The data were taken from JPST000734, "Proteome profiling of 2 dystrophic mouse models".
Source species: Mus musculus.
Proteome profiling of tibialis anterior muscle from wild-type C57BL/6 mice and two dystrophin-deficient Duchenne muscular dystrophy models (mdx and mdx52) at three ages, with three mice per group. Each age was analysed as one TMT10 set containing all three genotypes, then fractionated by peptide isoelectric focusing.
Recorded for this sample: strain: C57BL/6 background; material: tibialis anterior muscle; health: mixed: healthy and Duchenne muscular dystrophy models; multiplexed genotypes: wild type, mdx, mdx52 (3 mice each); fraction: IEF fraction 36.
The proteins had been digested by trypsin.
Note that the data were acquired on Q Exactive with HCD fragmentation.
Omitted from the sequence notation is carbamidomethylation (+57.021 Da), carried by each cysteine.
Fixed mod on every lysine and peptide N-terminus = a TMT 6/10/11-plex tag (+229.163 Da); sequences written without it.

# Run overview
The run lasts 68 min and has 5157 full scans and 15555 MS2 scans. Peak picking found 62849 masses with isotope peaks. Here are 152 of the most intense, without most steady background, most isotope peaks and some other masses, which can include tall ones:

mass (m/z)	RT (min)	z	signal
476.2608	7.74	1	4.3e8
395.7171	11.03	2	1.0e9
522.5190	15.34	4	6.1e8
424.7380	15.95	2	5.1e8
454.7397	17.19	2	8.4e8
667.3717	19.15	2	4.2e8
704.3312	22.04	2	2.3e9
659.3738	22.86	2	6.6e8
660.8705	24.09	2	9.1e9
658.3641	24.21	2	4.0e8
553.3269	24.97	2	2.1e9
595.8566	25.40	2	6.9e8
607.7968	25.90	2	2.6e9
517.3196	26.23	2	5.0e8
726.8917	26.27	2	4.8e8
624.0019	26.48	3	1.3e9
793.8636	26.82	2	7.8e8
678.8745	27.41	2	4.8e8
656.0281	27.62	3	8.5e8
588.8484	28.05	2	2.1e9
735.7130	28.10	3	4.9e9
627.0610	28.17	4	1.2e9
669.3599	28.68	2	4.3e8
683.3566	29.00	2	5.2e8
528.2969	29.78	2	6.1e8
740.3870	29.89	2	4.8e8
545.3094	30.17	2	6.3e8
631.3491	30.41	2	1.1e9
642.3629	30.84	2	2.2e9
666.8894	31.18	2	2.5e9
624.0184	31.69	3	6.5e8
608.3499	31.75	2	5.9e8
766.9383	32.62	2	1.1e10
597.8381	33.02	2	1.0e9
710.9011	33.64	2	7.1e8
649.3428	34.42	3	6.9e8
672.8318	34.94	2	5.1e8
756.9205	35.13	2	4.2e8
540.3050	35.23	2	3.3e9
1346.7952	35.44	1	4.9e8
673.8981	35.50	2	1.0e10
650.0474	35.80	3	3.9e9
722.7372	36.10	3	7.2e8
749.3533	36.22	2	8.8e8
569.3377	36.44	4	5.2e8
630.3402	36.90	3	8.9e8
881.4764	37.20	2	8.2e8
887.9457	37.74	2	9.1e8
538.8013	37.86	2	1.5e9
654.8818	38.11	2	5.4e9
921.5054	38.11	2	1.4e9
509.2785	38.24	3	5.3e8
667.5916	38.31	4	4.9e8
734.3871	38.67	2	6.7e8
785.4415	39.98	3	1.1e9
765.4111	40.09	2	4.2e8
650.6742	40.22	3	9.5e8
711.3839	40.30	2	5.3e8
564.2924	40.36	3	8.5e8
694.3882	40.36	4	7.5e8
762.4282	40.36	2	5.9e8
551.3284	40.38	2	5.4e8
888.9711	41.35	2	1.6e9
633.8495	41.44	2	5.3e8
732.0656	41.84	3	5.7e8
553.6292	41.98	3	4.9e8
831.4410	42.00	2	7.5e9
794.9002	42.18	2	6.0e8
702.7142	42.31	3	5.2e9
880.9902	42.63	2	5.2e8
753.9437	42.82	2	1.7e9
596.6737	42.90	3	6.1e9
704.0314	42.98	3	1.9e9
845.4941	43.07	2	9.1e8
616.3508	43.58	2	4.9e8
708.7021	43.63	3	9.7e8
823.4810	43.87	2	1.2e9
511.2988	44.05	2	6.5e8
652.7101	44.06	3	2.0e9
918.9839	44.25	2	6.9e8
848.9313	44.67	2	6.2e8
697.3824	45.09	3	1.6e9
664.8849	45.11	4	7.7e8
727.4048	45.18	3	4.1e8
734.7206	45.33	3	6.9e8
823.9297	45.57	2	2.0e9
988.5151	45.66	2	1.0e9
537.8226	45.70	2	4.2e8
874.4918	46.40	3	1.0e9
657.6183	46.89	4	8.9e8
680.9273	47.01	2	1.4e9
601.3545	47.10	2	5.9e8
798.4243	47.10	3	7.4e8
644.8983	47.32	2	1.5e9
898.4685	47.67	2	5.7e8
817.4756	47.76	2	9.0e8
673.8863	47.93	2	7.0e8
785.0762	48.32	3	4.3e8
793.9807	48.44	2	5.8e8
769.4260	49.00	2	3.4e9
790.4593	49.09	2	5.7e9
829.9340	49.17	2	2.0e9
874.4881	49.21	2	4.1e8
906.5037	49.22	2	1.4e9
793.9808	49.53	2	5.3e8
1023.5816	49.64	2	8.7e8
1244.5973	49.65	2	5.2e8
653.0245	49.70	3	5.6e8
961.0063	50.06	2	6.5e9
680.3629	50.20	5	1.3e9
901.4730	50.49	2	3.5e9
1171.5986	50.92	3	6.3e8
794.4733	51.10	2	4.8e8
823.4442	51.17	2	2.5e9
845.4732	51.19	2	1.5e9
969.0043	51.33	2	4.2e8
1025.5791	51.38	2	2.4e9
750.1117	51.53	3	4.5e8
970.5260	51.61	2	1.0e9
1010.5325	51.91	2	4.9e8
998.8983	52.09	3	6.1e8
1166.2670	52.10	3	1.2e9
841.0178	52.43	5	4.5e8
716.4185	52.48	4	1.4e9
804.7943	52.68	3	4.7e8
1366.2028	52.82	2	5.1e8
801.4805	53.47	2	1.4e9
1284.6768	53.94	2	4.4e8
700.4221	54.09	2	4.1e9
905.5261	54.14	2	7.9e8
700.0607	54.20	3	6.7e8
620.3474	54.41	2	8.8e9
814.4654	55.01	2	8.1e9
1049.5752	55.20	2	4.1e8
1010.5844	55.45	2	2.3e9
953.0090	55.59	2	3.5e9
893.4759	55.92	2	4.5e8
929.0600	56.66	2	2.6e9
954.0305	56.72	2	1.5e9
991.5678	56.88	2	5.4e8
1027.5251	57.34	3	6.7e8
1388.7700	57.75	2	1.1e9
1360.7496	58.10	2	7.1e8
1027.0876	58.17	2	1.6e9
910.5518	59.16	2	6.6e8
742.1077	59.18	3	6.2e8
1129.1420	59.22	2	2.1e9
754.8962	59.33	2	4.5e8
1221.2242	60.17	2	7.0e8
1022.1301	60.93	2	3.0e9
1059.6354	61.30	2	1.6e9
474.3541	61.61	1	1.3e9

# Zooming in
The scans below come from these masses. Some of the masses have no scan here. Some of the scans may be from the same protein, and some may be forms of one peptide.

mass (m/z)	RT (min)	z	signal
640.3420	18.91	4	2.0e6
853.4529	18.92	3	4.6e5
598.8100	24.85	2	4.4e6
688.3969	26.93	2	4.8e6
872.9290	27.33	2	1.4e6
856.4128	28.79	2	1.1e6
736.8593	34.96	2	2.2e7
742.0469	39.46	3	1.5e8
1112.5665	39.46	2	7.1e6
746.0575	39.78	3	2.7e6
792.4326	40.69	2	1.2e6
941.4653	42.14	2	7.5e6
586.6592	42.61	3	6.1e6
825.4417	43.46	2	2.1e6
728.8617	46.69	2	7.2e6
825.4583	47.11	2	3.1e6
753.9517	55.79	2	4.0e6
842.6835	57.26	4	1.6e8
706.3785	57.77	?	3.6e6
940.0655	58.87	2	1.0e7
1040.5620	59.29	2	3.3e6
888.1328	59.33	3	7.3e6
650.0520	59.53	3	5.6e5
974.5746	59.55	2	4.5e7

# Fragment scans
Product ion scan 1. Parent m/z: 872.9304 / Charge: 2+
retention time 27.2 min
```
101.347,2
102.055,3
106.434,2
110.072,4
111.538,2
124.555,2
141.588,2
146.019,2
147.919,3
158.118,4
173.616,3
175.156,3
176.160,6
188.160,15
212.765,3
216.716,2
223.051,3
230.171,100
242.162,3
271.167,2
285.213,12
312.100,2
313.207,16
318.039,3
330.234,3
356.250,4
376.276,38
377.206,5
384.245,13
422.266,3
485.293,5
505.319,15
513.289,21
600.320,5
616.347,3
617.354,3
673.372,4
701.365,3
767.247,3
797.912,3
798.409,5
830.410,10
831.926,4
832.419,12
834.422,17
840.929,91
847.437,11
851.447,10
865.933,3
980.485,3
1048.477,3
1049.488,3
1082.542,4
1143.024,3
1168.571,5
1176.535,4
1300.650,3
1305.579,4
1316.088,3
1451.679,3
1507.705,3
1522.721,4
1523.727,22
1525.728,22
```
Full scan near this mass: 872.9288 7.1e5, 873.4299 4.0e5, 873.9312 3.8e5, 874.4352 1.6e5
Ion assignments:
Imm-E	102.055
tag ion	230.171
y1+	376.276
b1+	377.206
b2-CH4SO+	384.245
y2+	505.319
b3-CH4SO+	513.289
b4-CH4SO+	600.320
y3-NH3+	616.347
b5-CH4SO+	701.365
b6-CH4SO+	830.410
y4-NH3+	834.422
parent-CH4SO++	840.929
y4+	851.447
y5+	980.485
b7-CH4SO+	1048.477
b7-CH4SO+ 13C	1049.488
y7+	1168.571
b8-CH4SO+	1176.535
b9-CH4SO+	1305.579
Candidate: M(ox)AESTEW(diox)QEK
Assignment confidence: 90%
Protein: Golgb1 protein (Golgb1, B2RWW2)

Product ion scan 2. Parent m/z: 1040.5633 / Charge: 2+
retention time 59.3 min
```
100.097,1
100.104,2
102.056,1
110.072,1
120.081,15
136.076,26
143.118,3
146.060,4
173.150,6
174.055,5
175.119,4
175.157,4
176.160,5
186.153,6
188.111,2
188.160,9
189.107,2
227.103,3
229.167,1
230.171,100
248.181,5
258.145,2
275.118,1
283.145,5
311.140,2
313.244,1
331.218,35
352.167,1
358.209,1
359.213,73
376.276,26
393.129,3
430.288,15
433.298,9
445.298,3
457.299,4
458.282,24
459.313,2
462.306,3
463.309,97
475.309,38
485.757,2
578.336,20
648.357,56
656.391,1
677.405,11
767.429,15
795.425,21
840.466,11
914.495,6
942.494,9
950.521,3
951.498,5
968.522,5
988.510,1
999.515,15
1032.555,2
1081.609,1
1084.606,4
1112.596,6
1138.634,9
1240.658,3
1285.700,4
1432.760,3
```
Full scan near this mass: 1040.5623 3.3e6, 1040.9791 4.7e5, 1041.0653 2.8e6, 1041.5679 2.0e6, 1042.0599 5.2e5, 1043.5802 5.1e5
Ion assignments:
Imm-E	102.056
Imm-F	120.081
Imm-Y	136.076
tag ion	230.171
a1+	331.218
int(FFG)	352.167
b1+	359.213
y1+	376.276
a2+	430.288
y2-H2O+	445.298
b2+	458.282
y2+	463.309
y3+	578.336
b3+	648.357
y4+	677.405
a4+	767.429
b4+	795.425
y5+	840.466
a5+	914.495
b5+	942.494
y6-H2O+	950.521
y6-NH3+	951.498
y6+	968.522
b6+	999.515
y7+	1081.609
a7+	1084.606
b7+	1112.596
y8+	1138.634
b8+	1240.658
y9+	1285.700
y10+	1432.760
Candidate: EVW(kyn)FFGLQYVDSK
Assignment confidence: 90%
Protein: Radixin (Rdx, P26043)

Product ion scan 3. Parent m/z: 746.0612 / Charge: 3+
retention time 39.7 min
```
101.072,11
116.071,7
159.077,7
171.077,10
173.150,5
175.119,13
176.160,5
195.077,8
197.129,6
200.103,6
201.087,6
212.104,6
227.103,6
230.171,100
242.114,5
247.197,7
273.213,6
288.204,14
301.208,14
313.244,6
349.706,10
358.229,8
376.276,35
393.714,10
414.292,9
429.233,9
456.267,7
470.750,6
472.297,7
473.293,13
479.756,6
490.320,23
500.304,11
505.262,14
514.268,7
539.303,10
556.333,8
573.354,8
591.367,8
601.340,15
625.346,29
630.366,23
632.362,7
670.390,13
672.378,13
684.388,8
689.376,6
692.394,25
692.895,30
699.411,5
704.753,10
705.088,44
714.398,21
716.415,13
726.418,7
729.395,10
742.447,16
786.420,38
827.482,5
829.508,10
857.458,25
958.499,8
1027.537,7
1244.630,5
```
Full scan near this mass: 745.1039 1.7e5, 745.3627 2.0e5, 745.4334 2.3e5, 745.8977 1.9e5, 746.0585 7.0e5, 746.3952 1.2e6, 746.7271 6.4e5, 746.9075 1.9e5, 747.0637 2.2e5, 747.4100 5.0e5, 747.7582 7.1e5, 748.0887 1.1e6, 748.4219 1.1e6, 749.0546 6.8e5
Ion assignments:
Imm-Q	101.072
tag ion	230.171
y1+	376.276
b2+	472.297
b3+	601.340
b4+	672.378
b5+	729.395
b6+	786.420
b7+	857.458
Candidate: LEEAGGASAGQREGCRK picked at isotope +2
Assignment confidence: 70%
Competing matches: LEEAGGASAGQ(deam)REGCRK picked at isotope +1 (20%)
Either deamidation, or the instrument picked a heavier isotope.
Protein: Myosin-7B (Myh7b, A2AQP0)

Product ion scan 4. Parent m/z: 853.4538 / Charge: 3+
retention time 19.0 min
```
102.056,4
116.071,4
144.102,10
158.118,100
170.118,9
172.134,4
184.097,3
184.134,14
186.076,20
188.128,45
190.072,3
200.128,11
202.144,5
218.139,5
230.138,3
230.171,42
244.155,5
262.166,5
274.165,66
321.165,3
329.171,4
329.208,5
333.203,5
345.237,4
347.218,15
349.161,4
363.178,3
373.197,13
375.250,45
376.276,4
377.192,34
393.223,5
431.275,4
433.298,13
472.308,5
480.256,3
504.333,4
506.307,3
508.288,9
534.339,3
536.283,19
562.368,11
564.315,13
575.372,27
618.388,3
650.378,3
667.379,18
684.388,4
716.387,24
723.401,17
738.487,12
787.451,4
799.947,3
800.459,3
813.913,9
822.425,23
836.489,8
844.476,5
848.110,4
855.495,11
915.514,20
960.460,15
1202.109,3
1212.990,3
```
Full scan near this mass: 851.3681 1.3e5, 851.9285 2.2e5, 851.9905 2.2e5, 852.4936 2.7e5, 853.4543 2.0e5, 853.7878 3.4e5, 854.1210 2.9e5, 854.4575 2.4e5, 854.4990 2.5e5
Ion assignments:
Imm-E	102.056
tag ion	230.171
y3-NH3++	244.155
y1+	376.276
y2+	433.298
y3+	504.333
y4+	575.372
b4+	716.387
y6+	787.451
y12++	799.947
b10-NH3++	813.913
b10++	822.425
y7+	844.476
y8+	915.514
b6+	960.460
Candidate: QRSDEDNKPDAGPDAAGK
Assignment confidence: 99%
Protein: A-kinase anchor protein 12 (Akap12, Q9WTQ5)

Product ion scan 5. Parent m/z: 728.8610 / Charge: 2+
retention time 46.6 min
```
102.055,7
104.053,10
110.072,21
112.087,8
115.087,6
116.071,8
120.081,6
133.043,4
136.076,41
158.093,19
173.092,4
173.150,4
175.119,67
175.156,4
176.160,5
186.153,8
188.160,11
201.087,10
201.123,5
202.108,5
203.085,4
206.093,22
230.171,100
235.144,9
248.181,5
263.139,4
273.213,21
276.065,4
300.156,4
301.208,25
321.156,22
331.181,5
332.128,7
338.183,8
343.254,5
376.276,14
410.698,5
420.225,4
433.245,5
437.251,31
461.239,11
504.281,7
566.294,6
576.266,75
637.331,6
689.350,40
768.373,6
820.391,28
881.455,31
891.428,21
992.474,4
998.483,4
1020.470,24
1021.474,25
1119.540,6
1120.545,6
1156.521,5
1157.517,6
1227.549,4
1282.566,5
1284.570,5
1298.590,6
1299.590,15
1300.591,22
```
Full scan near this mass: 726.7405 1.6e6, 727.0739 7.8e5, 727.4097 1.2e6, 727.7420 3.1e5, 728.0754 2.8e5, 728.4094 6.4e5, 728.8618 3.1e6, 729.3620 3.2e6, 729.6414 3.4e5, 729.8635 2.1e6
Ion assignments:
Imm-E	102.055
Imm-M	104.053
Imm-R-NH3	112.087
Imm-C(cam)	133.043
Imm-Y	136.076
y1-NH3+	158.093
int(AE-CO)	173.092
y1+	175.119
int(AE)	201.087
int(MA)	203.085
tag ion	230.171
int(VY-CO)	235.144
int(VY)	263.139
a1+	273.213
int(CD)	276.065
int(AEV)	300.156
b1+	301.208
y2-NH3+	321.156
int(MAE)	332.128
y2+	338.183
y3-NH3+	420.225
a2+	433.245
y3+	437.251
b2+	461.239
y4+	566.294
b3+	576.266
y5+	637.331
b4+	689.350
y6+	768.373
b5+	820.391
y7+	881.455
b6+	891.428
a7+	992.474
b7+	1020.470
b7+ 13C	1021.474
b8+	1119.540
b8+ 13C	1120.545
y9+	1156.521
y9+ 13C	1157.517
Candidate: ACDIMAEVYR
Assignment confidence: 99%
Protein: 5'-AMP-activated protein kinase catalytic subunit alpha-2 (Prkaa2, Q8BRK8)

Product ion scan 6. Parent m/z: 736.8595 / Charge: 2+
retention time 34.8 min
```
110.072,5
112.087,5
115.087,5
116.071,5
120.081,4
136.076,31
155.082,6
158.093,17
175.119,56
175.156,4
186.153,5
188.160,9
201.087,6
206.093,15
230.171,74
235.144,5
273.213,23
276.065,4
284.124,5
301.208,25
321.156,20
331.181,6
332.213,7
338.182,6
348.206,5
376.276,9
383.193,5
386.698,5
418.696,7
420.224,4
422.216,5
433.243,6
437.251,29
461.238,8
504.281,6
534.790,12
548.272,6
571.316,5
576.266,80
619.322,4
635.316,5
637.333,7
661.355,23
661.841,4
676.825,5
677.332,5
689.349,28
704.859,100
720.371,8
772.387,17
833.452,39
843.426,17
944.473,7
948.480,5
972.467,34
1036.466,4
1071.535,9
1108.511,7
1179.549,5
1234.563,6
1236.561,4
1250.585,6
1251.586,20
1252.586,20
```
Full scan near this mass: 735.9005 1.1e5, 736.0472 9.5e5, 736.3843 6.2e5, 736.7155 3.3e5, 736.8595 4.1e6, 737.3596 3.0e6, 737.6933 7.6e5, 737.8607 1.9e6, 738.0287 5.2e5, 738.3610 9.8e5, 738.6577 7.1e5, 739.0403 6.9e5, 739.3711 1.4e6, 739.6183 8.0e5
Relative to scan 5, the neutral mass is about 16.00 Da heavier. Recurring here: scan 5's b1+, b2+, b3+, b4+, y1+, y2+, y3+ and y5+. Moved by the same mass: scan 5's b7+ to 1036.466.
Ion assignments:
Imm-R-NH3	112.087
Imm-Y	136.076
y1-NH3+	158.093
y1+	175.119
tag ion	230.171
a1+	273.213
b1+	301.208
y2-NH3+	321.156
y2+	338.182
y3-NH3+	420.224
a2+	433.243
y3+	437.251
b2+	461.238
a3+	548.272
b3+	576.266
y5-H2O+	619.322
y5+	637.333
a4+	661.355
b4+	689.349
parent-CH4SO++	704.859
y6-CH4SO+	720.371
b5-CH4SO+	772.387
y7-CH4SO+	833.452
b6-CH4SO+	843.426
y8-CH4SO+	948.480
b7-CH4SO+	972.467
b7+	1036.466
b8-CH4SO+	1071.535
y9-CH4SO+	1108.511
Candidate: ACDIM(ox)AEVYR
Assignment confidence: 99%
Protein: 5'-AMP-activated protein kinase catalytic subunit alpha-2 (Prkaa2, Q8BRK8)

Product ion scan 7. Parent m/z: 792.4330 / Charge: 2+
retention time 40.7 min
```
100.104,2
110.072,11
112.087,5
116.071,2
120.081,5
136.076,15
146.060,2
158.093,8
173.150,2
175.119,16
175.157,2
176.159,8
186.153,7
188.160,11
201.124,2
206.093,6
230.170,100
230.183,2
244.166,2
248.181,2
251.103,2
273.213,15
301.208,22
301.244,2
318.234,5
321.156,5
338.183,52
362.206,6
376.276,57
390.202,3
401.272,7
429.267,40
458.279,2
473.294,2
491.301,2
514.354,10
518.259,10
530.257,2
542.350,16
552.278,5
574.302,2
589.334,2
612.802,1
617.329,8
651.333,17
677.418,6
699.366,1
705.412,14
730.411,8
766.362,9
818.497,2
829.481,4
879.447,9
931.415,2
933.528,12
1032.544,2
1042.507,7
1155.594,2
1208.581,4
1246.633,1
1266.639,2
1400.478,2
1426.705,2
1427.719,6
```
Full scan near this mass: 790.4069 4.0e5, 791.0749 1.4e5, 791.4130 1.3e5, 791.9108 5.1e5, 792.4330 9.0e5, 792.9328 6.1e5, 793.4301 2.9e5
Ion assignments:
Imm-Y	136.076
tag ion	230.170
a1+	273.213
b1+	301.208
y1+	376.276
a2+	401.272
b2+	429.267
y2-H2O+	473.294
y2+	491.301
a3+	514.354
b3+	542.350
y3+	651.333
a4+	677.418
b4+	705.412
y4+	766.362
b5+	818.497
y5+	879.447
b6+	933.528
y6+	1042.507
y7+	1155.594
b8+	1208.581
Candidate: AQLYIDCDK
Assignment confidence: 99%
Protein: Thrombospondin-1 (Thbs1, P35441)

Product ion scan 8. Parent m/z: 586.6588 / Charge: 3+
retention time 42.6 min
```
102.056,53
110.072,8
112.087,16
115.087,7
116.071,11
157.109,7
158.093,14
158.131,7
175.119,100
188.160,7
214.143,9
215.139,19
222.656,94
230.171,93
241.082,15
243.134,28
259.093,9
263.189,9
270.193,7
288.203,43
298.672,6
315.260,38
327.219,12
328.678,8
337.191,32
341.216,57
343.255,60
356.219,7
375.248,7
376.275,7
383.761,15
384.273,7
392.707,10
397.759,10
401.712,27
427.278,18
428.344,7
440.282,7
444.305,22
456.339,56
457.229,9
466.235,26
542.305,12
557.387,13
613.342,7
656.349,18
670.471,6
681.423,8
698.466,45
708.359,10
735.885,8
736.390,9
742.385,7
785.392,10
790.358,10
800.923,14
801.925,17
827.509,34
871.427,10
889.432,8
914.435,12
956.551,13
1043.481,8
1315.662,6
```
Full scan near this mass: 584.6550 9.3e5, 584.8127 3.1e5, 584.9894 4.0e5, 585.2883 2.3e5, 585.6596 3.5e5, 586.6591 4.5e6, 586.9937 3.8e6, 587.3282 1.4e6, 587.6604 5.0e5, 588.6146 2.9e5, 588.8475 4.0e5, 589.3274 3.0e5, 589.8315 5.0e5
Ion assignments:
Imm-E	102.056
Imm-R-NH3	112.087
y1-H2O+	157.109
y1-NH3+	158.093
y1+	175.119
y3-NH3++	214.143
int(LE-CO)	215.139
y3++	222.656
tag ion	230.171
int(EE-H2O)	241.082
int(LE)	243.134
int(EE)	259.093
y2-H2O+	270.193
y2+	288.203
a1+	315.260
y5-NH3++	328.678
y5++	337.191
b1+	343.255
int(LEL)	356.219
y6-H2O++	392.707
y6++	401.712
y3-NH3+	427.278
a2+	428.344
y3+	444.305
b2+	456.339
y7-H2O++	457.229
y7++	466.235
y4-NH3+	542.305
a3+	557.387
y5-NH3+	656.349
a4+	670.471
b4+	698.466
y11++	708.359
b10++	735.885
b10++ 13C	736.390
y6-NH3+	785.392
b5+	827.509
y7-NH3+	914.435
b6+	956.551
y8-NH3+	1043.481
Candidate: ILELEEENDRLR
Assignment confidence: 99%
Protein: Golgb1 protein (Golgb1, B2RWW2)

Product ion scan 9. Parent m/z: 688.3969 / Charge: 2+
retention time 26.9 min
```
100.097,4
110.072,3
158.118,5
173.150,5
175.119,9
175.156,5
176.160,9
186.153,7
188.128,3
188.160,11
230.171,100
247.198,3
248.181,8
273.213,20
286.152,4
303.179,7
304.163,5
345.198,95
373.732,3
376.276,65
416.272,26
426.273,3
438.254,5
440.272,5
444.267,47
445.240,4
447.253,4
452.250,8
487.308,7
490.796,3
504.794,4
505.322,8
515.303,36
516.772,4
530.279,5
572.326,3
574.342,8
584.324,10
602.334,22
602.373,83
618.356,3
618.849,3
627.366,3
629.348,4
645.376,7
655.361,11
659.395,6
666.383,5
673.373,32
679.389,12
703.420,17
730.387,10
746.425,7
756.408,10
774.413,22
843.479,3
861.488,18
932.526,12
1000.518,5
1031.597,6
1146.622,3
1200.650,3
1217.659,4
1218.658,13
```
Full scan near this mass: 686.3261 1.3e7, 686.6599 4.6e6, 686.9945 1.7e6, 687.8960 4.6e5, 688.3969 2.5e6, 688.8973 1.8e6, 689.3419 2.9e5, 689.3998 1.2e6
Ion assignments:
tag ion	230.171
b1+	345.198
y1+	376.276
a2+	416.272
b2+	444.267
a3+	487.308
y2+	505.322
b3+	515.303
a4+	574.342
b4-H2O+	584.324
b4+	602.334
y3+	602.373
a5+	645.376
b5-H2O+	655.361
b5+	673.373
parent-H2O++	679.389
y4+	703.420
b6-H2O+	756.408
y6-H2O+	843.479
y6+	861.488
y7+	932.526
b8+	1000.518
y8+	1031.597
Candidate: DVASATPEK
Assignment confidence: 99%
Protein: Polymerase delta-interacting protein 2 (Poldip2, Q91VA6)

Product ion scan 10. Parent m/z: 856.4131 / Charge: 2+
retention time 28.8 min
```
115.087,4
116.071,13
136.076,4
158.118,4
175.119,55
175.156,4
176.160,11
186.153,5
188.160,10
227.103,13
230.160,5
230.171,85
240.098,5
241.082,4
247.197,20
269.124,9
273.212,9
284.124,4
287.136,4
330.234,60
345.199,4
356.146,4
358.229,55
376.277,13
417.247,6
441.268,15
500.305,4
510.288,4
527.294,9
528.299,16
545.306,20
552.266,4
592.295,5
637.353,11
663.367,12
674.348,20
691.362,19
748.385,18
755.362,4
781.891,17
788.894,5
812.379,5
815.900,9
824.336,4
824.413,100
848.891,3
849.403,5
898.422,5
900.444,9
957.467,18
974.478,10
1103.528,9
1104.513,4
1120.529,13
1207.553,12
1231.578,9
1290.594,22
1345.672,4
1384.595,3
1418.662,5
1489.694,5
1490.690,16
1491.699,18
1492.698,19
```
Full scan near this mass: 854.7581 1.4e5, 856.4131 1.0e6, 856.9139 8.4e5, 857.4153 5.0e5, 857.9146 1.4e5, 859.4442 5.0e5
Ion assignments:
Imm-Y	136.076
y1+	175.119
tag ion	230.171
int(GPE)	284.124
y2-NH3+	287.136
a1+	330.234
int(PEE)	356.146
b1+	358.229
y3+	417.247
b2-CH4SO+	441.268
y4-H2O+	527.294
b3-CH4SO+	528.299
y4+	545.306
b3+	592.295
y5+	674.348
b4-CH4SO+	691.362
b5-CH4SO+	748.385
b4+	755.362
b5+	812.379
parent-CH4SO++	824.413
y7+	900.444
y8+	957.467
b7-CH4SO+	974.478
b8-CH4SO+	1103.528
y9+	1120.529
y10+	1207.553
b9-CH4SO+	1231.578
y11-CH4SO+	1290.594
Candidate: QM(ox)SYGPEEQLER
Assignment confidence: 99%
Protein: Patatin-like phospholipase domain-containing protein 7 (Pnpla7, A2AJ88)

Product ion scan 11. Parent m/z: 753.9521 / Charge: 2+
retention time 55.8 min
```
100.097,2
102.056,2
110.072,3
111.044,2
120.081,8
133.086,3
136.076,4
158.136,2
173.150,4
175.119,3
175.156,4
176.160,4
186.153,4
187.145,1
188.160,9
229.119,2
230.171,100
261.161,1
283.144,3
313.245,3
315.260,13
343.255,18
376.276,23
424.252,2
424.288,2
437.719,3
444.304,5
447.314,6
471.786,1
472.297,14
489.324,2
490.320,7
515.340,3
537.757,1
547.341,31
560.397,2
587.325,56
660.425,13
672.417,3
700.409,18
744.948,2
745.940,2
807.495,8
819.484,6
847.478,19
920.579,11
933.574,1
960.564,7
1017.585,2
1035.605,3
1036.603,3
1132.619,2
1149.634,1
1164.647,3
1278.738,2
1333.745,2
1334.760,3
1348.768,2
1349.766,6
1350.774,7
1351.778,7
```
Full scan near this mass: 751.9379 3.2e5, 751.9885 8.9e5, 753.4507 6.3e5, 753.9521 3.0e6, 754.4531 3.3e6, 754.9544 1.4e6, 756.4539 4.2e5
Ion assignments:
Imm-E	102.056
Imm-F	120.081
int(DL)	229.119
tag ion	230.171
int(LF)	261.161
a1+	315.260
b1+	343.255
y1+	376.276
a2+	444.304
b2+	472.297
y2+	490.320
y3+	547.341
b3+	587.325
y4+	660.425
a4+	672.417
b4+	700.409
parent-H2O++	744.948
y5+	807.495
a5+	819.484
b5+	847.478
y6+	920.579
b6+	960.564
b7+	1017.585
y7+	1035.605
y7+ 13C	1036.603
y8+	1164.647
Candidate: LEDLFIGNK
Assignment confidence: 99%
Protein: Nucleoside diphosphate kinase homolog 7 (Nme7, Q9QXL8)

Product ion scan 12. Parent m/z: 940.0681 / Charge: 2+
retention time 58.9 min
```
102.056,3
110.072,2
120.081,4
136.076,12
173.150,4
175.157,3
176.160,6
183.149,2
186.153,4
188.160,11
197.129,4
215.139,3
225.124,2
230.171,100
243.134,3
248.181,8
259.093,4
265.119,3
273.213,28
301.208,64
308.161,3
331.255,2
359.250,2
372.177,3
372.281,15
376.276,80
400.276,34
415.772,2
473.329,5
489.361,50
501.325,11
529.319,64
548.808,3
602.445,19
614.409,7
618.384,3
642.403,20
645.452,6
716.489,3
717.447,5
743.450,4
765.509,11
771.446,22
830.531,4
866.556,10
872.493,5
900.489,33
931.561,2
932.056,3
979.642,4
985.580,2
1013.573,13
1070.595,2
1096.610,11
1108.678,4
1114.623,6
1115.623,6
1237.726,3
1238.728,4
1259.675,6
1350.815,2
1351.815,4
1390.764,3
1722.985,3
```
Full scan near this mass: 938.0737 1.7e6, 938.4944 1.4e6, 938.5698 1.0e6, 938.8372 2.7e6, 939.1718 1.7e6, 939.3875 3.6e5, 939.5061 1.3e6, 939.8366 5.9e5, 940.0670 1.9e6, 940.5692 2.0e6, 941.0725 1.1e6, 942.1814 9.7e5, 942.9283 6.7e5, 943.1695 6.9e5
Ion assignments:
Imm-E	102.056
Imm-Y	136.076
int(LT-H2O)	197.129
int(LT)	215.139
int(EI-H2O)	225.124
tag ion	230.171
int(EI)	243.134
int(EE)	259.093
int(TY)	265.119
a1+	273.213
b1+	301.208
y1-NH3+	359.250
int(EIE)	372.177
a2+	372.281
y1+	376.276
b2+	400.276
y2+	489.361
a3+	501.325
b3+	529.319
y3+	602.445
a4+	614.409
b4+	642.403
a5+	743.450
y4+	765.509
b5+	771.446
y5+	866.556
a6+	872.493
b6+	900.489
y6+	979.642
a7+	985.580
b7+	1013.573
b8-H2O+	1096.610
y7+	1108.678
b8+	1114.623
b8+ 13C	1115.623
y8+	1237.726
y8+ 13C	1238.728
b9-H2O+	1259.675
y9+	1350.815
y9+ 13C	1351.815
b10+	1390.764
Candidate: AVEIEELTYIIK
Assignment confidence: 99%
Protein: Syntaxin-5 (Stx5, Q8K1E0)

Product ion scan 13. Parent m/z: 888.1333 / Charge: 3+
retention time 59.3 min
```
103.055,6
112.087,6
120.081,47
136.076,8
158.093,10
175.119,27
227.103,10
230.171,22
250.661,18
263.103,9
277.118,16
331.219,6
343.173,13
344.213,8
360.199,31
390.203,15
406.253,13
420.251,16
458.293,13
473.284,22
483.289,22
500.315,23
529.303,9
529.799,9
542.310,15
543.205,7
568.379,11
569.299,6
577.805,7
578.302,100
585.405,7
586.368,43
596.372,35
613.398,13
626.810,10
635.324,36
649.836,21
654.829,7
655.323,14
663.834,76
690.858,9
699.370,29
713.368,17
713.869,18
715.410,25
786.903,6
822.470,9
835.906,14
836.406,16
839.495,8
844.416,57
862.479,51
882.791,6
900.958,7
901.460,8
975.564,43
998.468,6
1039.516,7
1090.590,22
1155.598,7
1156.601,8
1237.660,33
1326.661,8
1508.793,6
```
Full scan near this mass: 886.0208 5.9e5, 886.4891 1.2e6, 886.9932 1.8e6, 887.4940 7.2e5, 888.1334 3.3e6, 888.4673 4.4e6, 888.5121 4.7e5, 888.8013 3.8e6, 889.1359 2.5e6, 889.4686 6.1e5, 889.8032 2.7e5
Ion assignments:
Imm-R-NH3	112.087
Imm-F	120.081
y1-NH3+	158.093
y1+	175.119
int(PE)	227.103
tag ion	230.171
b2++	250.661
int(FD)	263.103
int(FE)	277.118
y4-NH3+	343.173
b1+	344.213
y4+	360.199
int(IFE)	390.203
b5++	420.251
y5+	473.284
b2-NH3+	483.289
b2+	500.315
int(PESGGD)	543.205
b9-H2O++	569.299
b9++	578.302
a3+	585.405
y6+	586.368
b3-NH3+	596.372
b3+	613.398
b10-NH3++	626.810
b10++	635.324
b11-H2O++	654.829
b11-NH3++	655.323
b11++	663.834
b12++	713.368
b12++ 13C	713.869
y7+	715.410
b13++	786.903
b5-NH3+	822.470
b14-NH3++	835.906
b14-NH3++ 13C	836.406
b5+	839.495
b14++	844.416
y8+	862.479
b15++	900.958
b15++ 13C	901.460
y9+	975.564
y10+	1090.590
b9+	1155.598
b9+ 13C	1156.601
y11+	1237.660
b11+	1326.661
Candidate: NRIPESGGDNGVFDIFELIGGAR
Assignment confidence: 99%
Protein: Thrombospondin-1 (Thbs1, P35441)

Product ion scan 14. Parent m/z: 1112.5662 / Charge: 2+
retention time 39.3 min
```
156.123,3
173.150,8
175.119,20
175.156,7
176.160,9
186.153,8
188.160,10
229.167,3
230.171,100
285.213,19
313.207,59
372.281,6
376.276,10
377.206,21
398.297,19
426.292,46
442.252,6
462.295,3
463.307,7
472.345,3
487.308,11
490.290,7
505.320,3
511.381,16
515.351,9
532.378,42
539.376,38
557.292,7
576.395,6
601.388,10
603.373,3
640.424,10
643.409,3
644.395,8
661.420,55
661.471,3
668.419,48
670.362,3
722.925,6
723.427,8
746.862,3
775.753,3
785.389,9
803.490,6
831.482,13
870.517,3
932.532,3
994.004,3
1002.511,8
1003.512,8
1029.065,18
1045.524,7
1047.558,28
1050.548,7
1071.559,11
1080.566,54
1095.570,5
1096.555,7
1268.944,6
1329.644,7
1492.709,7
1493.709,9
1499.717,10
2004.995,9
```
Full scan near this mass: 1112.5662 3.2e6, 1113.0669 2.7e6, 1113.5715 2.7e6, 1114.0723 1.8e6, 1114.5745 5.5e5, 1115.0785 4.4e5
Ion assignments:
y1+	175.119
tag ion	230.171
b1+	377.206
b2-CH4SO+	426.292
a2+	462.295
b2+	490.290
y2-NH3+	515.351
y2+	532.378
b3-CH4SO+	539.376
y7++	557.292
b3+	603.373
y3-H2O+	643.409
y3-NH3+	644.395
y3+	661.420
b4-CH4SO+	668.419
y10++	746.862
b5-CH4SO+	831.482
b6-CH4SO+	932.532
b7-CH4SO+	1047.558
parent-CH4SO++	1080.566
y7-H2O+	1095.570
y7-NH3+	1096.555
y9+	1329.644
y10+	1492.709
y10+ 13C	1493.709
b11-CH4SO+	1499.717
Candidate: M(ox)LLEYTDSSYDEKR
Assignment confidence: 99%
Protein: Glutathione S-transferase Mu 1 (Gstm1, P10649)

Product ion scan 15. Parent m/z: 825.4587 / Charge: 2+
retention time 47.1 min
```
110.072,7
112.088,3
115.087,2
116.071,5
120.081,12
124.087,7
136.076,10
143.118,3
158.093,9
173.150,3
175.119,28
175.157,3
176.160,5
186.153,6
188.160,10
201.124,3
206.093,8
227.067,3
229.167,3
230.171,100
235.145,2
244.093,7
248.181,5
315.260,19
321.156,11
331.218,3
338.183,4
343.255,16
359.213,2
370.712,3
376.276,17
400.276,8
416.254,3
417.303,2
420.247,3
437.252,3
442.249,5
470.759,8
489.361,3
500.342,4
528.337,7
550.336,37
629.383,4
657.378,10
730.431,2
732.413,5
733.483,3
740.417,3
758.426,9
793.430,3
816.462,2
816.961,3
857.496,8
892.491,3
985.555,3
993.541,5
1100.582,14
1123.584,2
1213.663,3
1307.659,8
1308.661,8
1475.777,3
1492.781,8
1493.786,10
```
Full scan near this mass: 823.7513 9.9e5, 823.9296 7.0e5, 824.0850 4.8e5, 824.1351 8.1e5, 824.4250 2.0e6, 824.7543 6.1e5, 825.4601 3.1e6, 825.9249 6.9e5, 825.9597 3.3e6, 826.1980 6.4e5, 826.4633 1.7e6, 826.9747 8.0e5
Ion assignments:
Imm-R-NH3	112.088
Imm-Y	136.076
y1-NH3+	158.093
y1+	175.119
int(TV)	201.124
tag ion	230.171
int(QD)	244.093
a1+	315.260
y2-NH3+	321.156
y2+	338.183
b1+	343.255
b2+	400.276
y3+	437.252
a3+	500.342
b3+	528.337
y4+	550.336
a4+	629.383
b4+	657.378
a5+	730.431
b5-H2O+	740.417
b5+	758.426
y6+	793.430
b6+	857.496
y7+	892.491
b7+	985.555
y8+	993.541
b8+	1100.582
b9+	1213.663
y11+	1307.659
y11+ 13C	1308.661
Candidate: IGQETVQDIVYR
Assignment confidence: 99%
Protein: Mediator of RNA polymerase II transcription subunit 30 (Med30, Q9CQI9)

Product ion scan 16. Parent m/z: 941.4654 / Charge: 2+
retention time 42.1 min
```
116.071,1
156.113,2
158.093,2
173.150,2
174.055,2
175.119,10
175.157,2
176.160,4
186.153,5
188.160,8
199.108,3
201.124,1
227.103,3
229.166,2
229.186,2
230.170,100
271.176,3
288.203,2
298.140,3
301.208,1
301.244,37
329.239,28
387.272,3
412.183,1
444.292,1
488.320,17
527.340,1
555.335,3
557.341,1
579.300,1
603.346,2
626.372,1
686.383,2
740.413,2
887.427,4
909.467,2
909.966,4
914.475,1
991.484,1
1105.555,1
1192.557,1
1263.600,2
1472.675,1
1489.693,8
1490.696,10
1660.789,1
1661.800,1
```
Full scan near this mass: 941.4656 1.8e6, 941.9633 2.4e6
Ion assignments:
y1-NH3+	158.093
y1+	175.119
tag ion	230.170
y2-NH3+	271.176
y2+	288.203
int(PEA)	298.140
a1+	301.244
b1+	329.239
y3+	387.272
int(PEAN)	412.183
y4+	488.320
a3+	527.340
b3+	555.335
y5+	603.346
b4+	626.372
y6-CH4SO+	686.383
b5+	740.413
parent-CH4SO++	909.467
parent-CH4SO++ 13C	909.966
b7+	914.475
y8-CH4SO+	991.484
y10-CH4SO+	1192.557
y11-CH4SO+	1263.600
y13-CH4SO+	1489.693
y13-CH4SO+ 13C	1490.696
Candidate: VPEANSSW(diox)M(ox)DTVIR
Assignment confidence: 90%
Protein: Dihydrolipoyllysine-residue acetyltransferase component of pyruvate dehydrogenase complex, mitochondrial (Dlat, Q8BMF4)

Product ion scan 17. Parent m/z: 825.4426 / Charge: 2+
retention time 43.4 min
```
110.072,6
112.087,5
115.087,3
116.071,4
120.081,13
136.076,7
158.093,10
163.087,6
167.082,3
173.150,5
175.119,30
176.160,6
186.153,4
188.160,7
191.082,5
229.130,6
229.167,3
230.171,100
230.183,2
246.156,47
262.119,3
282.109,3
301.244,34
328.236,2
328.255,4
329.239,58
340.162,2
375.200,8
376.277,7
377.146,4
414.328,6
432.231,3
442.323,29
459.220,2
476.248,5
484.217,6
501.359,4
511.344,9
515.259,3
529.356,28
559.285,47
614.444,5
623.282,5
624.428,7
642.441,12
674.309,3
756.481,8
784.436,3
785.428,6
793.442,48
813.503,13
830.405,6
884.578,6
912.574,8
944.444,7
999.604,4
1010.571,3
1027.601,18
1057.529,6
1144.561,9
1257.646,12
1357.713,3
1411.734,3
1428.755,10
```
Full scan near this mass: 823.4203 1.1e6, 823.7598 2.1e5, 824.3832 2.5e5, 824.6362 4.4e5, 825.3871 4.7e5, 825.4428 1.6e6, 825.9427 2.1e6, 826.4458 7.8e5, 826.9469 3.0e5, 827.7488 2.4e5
Ion assignments:
Imm-R-NH3	112.087
y1-NH3+	158.093
y1+	175.119
y2-NH3+	229.130
tag ion	230.171
y2+	246.156
a1+	301.244
b1+	329.239
y3+	375.200
a2+	414.328
b2+	442.323
y4-NH3+	459.220
y4+	476.248
a3+	501.359
b3-H2O+	511.344
b3+	529.356
y5-CH4SO+	559.285
a4+	614.444
y5+	623.282
b4-H2O+	624.428
b4+	642.441
y6-CH4SO+	674.309
b5+	756.481
parent-CH4SO++	793.442
b6+	813.503
y8-CH4SO+	830.405
a7+	884.578
b7+	912.574
y9-CH4SO+	944.444
a8+	999.604
b8-NH3+	1010.571
b8+	1027.601
y10-CH4SO+	1057.529
y11-CH4SO+	1144.561
y12-CH4SO+	1257.646
Candidate: VLSINGVDM(ox)TEAR
Assignment confidence: 99%
Protein: Protein scribble homolog (Scrib, Q80U72)

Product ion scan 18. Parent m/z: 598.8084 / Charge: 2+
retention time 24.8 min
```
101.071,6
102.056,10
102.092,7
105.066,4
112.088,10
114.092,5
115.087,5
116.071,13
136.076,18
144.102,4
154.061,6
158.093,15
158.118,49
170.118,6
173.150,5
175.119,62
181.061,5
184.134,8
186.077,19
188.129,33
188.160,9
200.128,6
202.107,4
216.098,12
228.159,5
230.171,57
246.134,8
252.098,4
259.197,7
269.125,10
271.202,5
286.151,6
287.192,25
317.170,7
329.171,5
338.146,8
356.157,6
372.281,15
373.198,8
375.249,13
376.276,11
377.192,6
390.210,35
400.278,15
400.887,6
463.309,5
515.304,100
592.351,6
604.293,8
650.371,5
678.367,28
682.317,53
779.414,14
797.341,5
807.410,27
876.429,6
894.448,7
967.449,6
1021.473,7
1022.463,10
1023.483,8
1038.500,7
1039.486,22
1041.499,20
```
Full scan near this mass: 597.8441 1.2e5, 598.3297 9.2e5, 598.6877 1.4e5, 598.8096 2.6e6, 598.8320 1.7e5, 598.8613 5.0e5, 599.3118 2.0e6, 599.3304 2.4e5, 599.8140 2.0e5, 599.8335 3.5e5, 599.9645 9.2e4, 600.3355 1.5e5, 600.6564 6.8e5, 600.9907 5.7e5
Ion assignments:
Imm-Q	101.071
Imm-E	102.056
Imm-R-NH3	112.088
Imm-Y	136.076
y1-NH3+	158.093
y1+	175.119
int(SQ)	216.098
tag ion	230.171
a1+	259.197
y2-NH3+	286.151
b1+	287.192
a2+	372.281
y3+	390.210
b2+	400.278
b3+	515.304
a4+	650.371
b4+	678.367
y5+	682.317
a5+	779.414
y6+	797.341
b5+	807.410
b6-H2O+	876.429
b6+	894.448
Candidate: GLDYESQR
Assignment confidence: 99%
Protein: Golgb1 protein (Golgb1, B2RWW2)

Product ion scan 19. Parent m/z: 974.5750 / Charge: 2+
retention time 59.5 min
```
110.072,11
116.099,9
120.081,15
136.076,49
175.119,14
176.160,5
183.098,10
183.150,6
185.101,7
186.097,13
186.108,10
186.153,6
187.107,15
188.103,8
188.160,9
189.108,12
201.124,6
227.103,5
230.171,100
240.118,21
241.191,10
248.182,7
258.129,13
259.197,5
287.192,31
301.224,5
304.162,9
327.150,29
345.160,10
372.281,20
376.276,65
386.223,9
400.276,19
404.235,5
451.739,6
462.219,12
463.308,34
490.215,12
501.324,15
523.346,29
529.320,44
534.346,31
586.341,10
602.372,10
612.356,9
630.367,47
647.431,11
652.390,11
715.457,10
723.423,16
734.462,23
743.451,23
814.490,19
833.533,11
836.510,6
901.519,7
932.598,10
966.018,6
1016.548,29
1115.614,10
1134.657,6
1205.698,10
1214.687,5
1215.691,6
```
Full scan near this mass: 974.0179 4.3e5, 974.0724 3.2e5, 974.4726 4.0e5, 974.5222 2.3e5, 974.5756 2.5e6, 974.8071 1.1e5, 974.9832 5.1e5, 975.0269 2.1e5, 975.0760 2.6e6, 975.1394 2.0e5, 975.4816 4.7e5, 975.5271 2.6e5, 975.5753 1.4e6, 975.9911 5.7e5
Ion assignments:
int(VS)	187.107
int(SL)	201.124
tag ion	230.171
a1+	259.197
b1+	287.192
a2+	372.281
y1+	376.276
b2+	400.276
y2+	463.308
a3+	501.324
b3+	529.320
y3+	534.346
a4+	602.372
b4-H2O+	612.356
b4+	630.367
y4+	647.431
a5+	715.457
y5+	734.462
b5+	743.451
b6+	814.490
y6+	833.533
b7+	901.519
y7+	932.598
b8+	1016.548
b9+	1115.614
y9+	1134.657
y10+	1205.698
b10+	1214.687
b10+ 13C	1215.691
Candidate: GLETIASDVVSLASK
Assignment confidence: 99%
Protein: Dihydrolipoyllysine-residue acetyltransferase component of pyruvate dehydrogenase complex, mitochondrial (Dlat, Q8BMF4)

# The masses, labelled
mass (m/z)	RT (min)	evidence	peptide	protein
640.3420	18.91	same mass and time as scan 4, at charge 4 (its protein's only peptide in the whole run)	QRSDEDNKPDAGPDAAGK	Akap12 (rests on one peptide)
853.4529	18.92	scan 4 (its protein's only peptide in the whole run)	QRSDEDNKPDAGPDAAGK	Akap12 (rests on one peptide)
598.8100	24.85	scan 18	GLDYESQR	Golgb1
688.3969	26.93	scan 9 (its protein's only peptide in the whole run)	DVASATPEK	Poldip2 (rests on one peptide)
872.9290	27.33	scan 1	M(ox)AESTEW(diox)QEK	Golgb1
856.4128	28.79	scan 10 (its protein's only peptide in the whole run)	QM(ox)SYGPEEQLER	Pnpla7 (rests on one peptide)
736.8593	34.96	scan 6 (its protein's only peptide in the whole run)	ACDIM(ox)AEVYR	Prkaa2 (rests on one peptide)
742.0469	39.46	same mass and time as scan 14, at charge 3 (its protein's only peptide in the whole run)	M(ox)LLEYTDSSYDEKR	Gstm1 (rests on one peptide)
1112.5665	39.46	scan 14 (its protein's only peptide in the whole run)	M(ox)LLEYTDSSYDEKR	Gstm1 (rests on one peptide)
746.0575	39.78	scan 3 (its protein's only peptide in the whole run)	LEEAGGASAGQREGCRK picked at isotope +2 (uncertain)	Myh7b (rests on one peptide)
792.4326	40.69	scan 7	AQLYIDCDK	Thbs1
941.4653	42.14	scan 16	VPEANSSW(diox)M(ox)DTVIR	Dlat
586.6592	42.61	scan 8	ILELEEENDRLR	Golgb1
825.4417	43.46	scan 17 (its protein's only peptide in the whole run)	VLSINGVDM(ox)TEAR	Scrib (rests on one peptide)
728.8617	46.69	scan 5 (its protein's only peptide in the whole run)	ACDIMAEVYR	Prkaa2 (rests on one peptide)
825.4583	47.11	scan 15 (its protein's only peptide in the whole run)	IGQETVQDIVYR	Med30 (rests on one peptide)
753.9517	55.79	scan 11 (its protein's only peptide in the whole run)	LEDLFIGNK	Nme7 (rests on one peptide)
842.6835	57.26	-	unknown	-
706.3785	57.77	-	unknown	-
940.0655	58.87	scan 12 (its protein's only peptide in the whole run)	AVEIEELTYIIK	Stx5 (rests on one peptide)
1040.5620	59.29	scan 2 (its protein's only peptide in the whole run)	EVW(kyn)FFGLQYVDSK	Rdx (rests on one peptide)
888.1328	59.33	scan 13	NRIPESGGDNGVFDIFELIGGAR	Thbs1
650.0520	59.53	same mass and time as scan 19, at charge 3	GLETIASDVVSLASK	Dlat
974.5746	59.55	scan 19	GLETIASDVVSLASK	Dlat

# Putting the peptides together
- Scans 1, 8 and 18: 3 peptides of Golgb1 protein (Golgb1, B2RWW2). These scans cover residues 782-789, 1587-1596 and 1678-1689 of its 3238 residues.
- Scans 7 and 13: 2 peptides of Thrombospondin-1 (Thbs1, P35441). These scans cover residues 19-41 and 165-173 of its 1170 residues.
- Scans 16 and 19: 2 peptides of Dihydrolipoyllysine-residue acetyltransferase component of pyruvate dehydrogenase complex, mitochondrial (Dlat, Q8BMF4). These scans cover residues 486-499 and 528-542 of its 642 residues.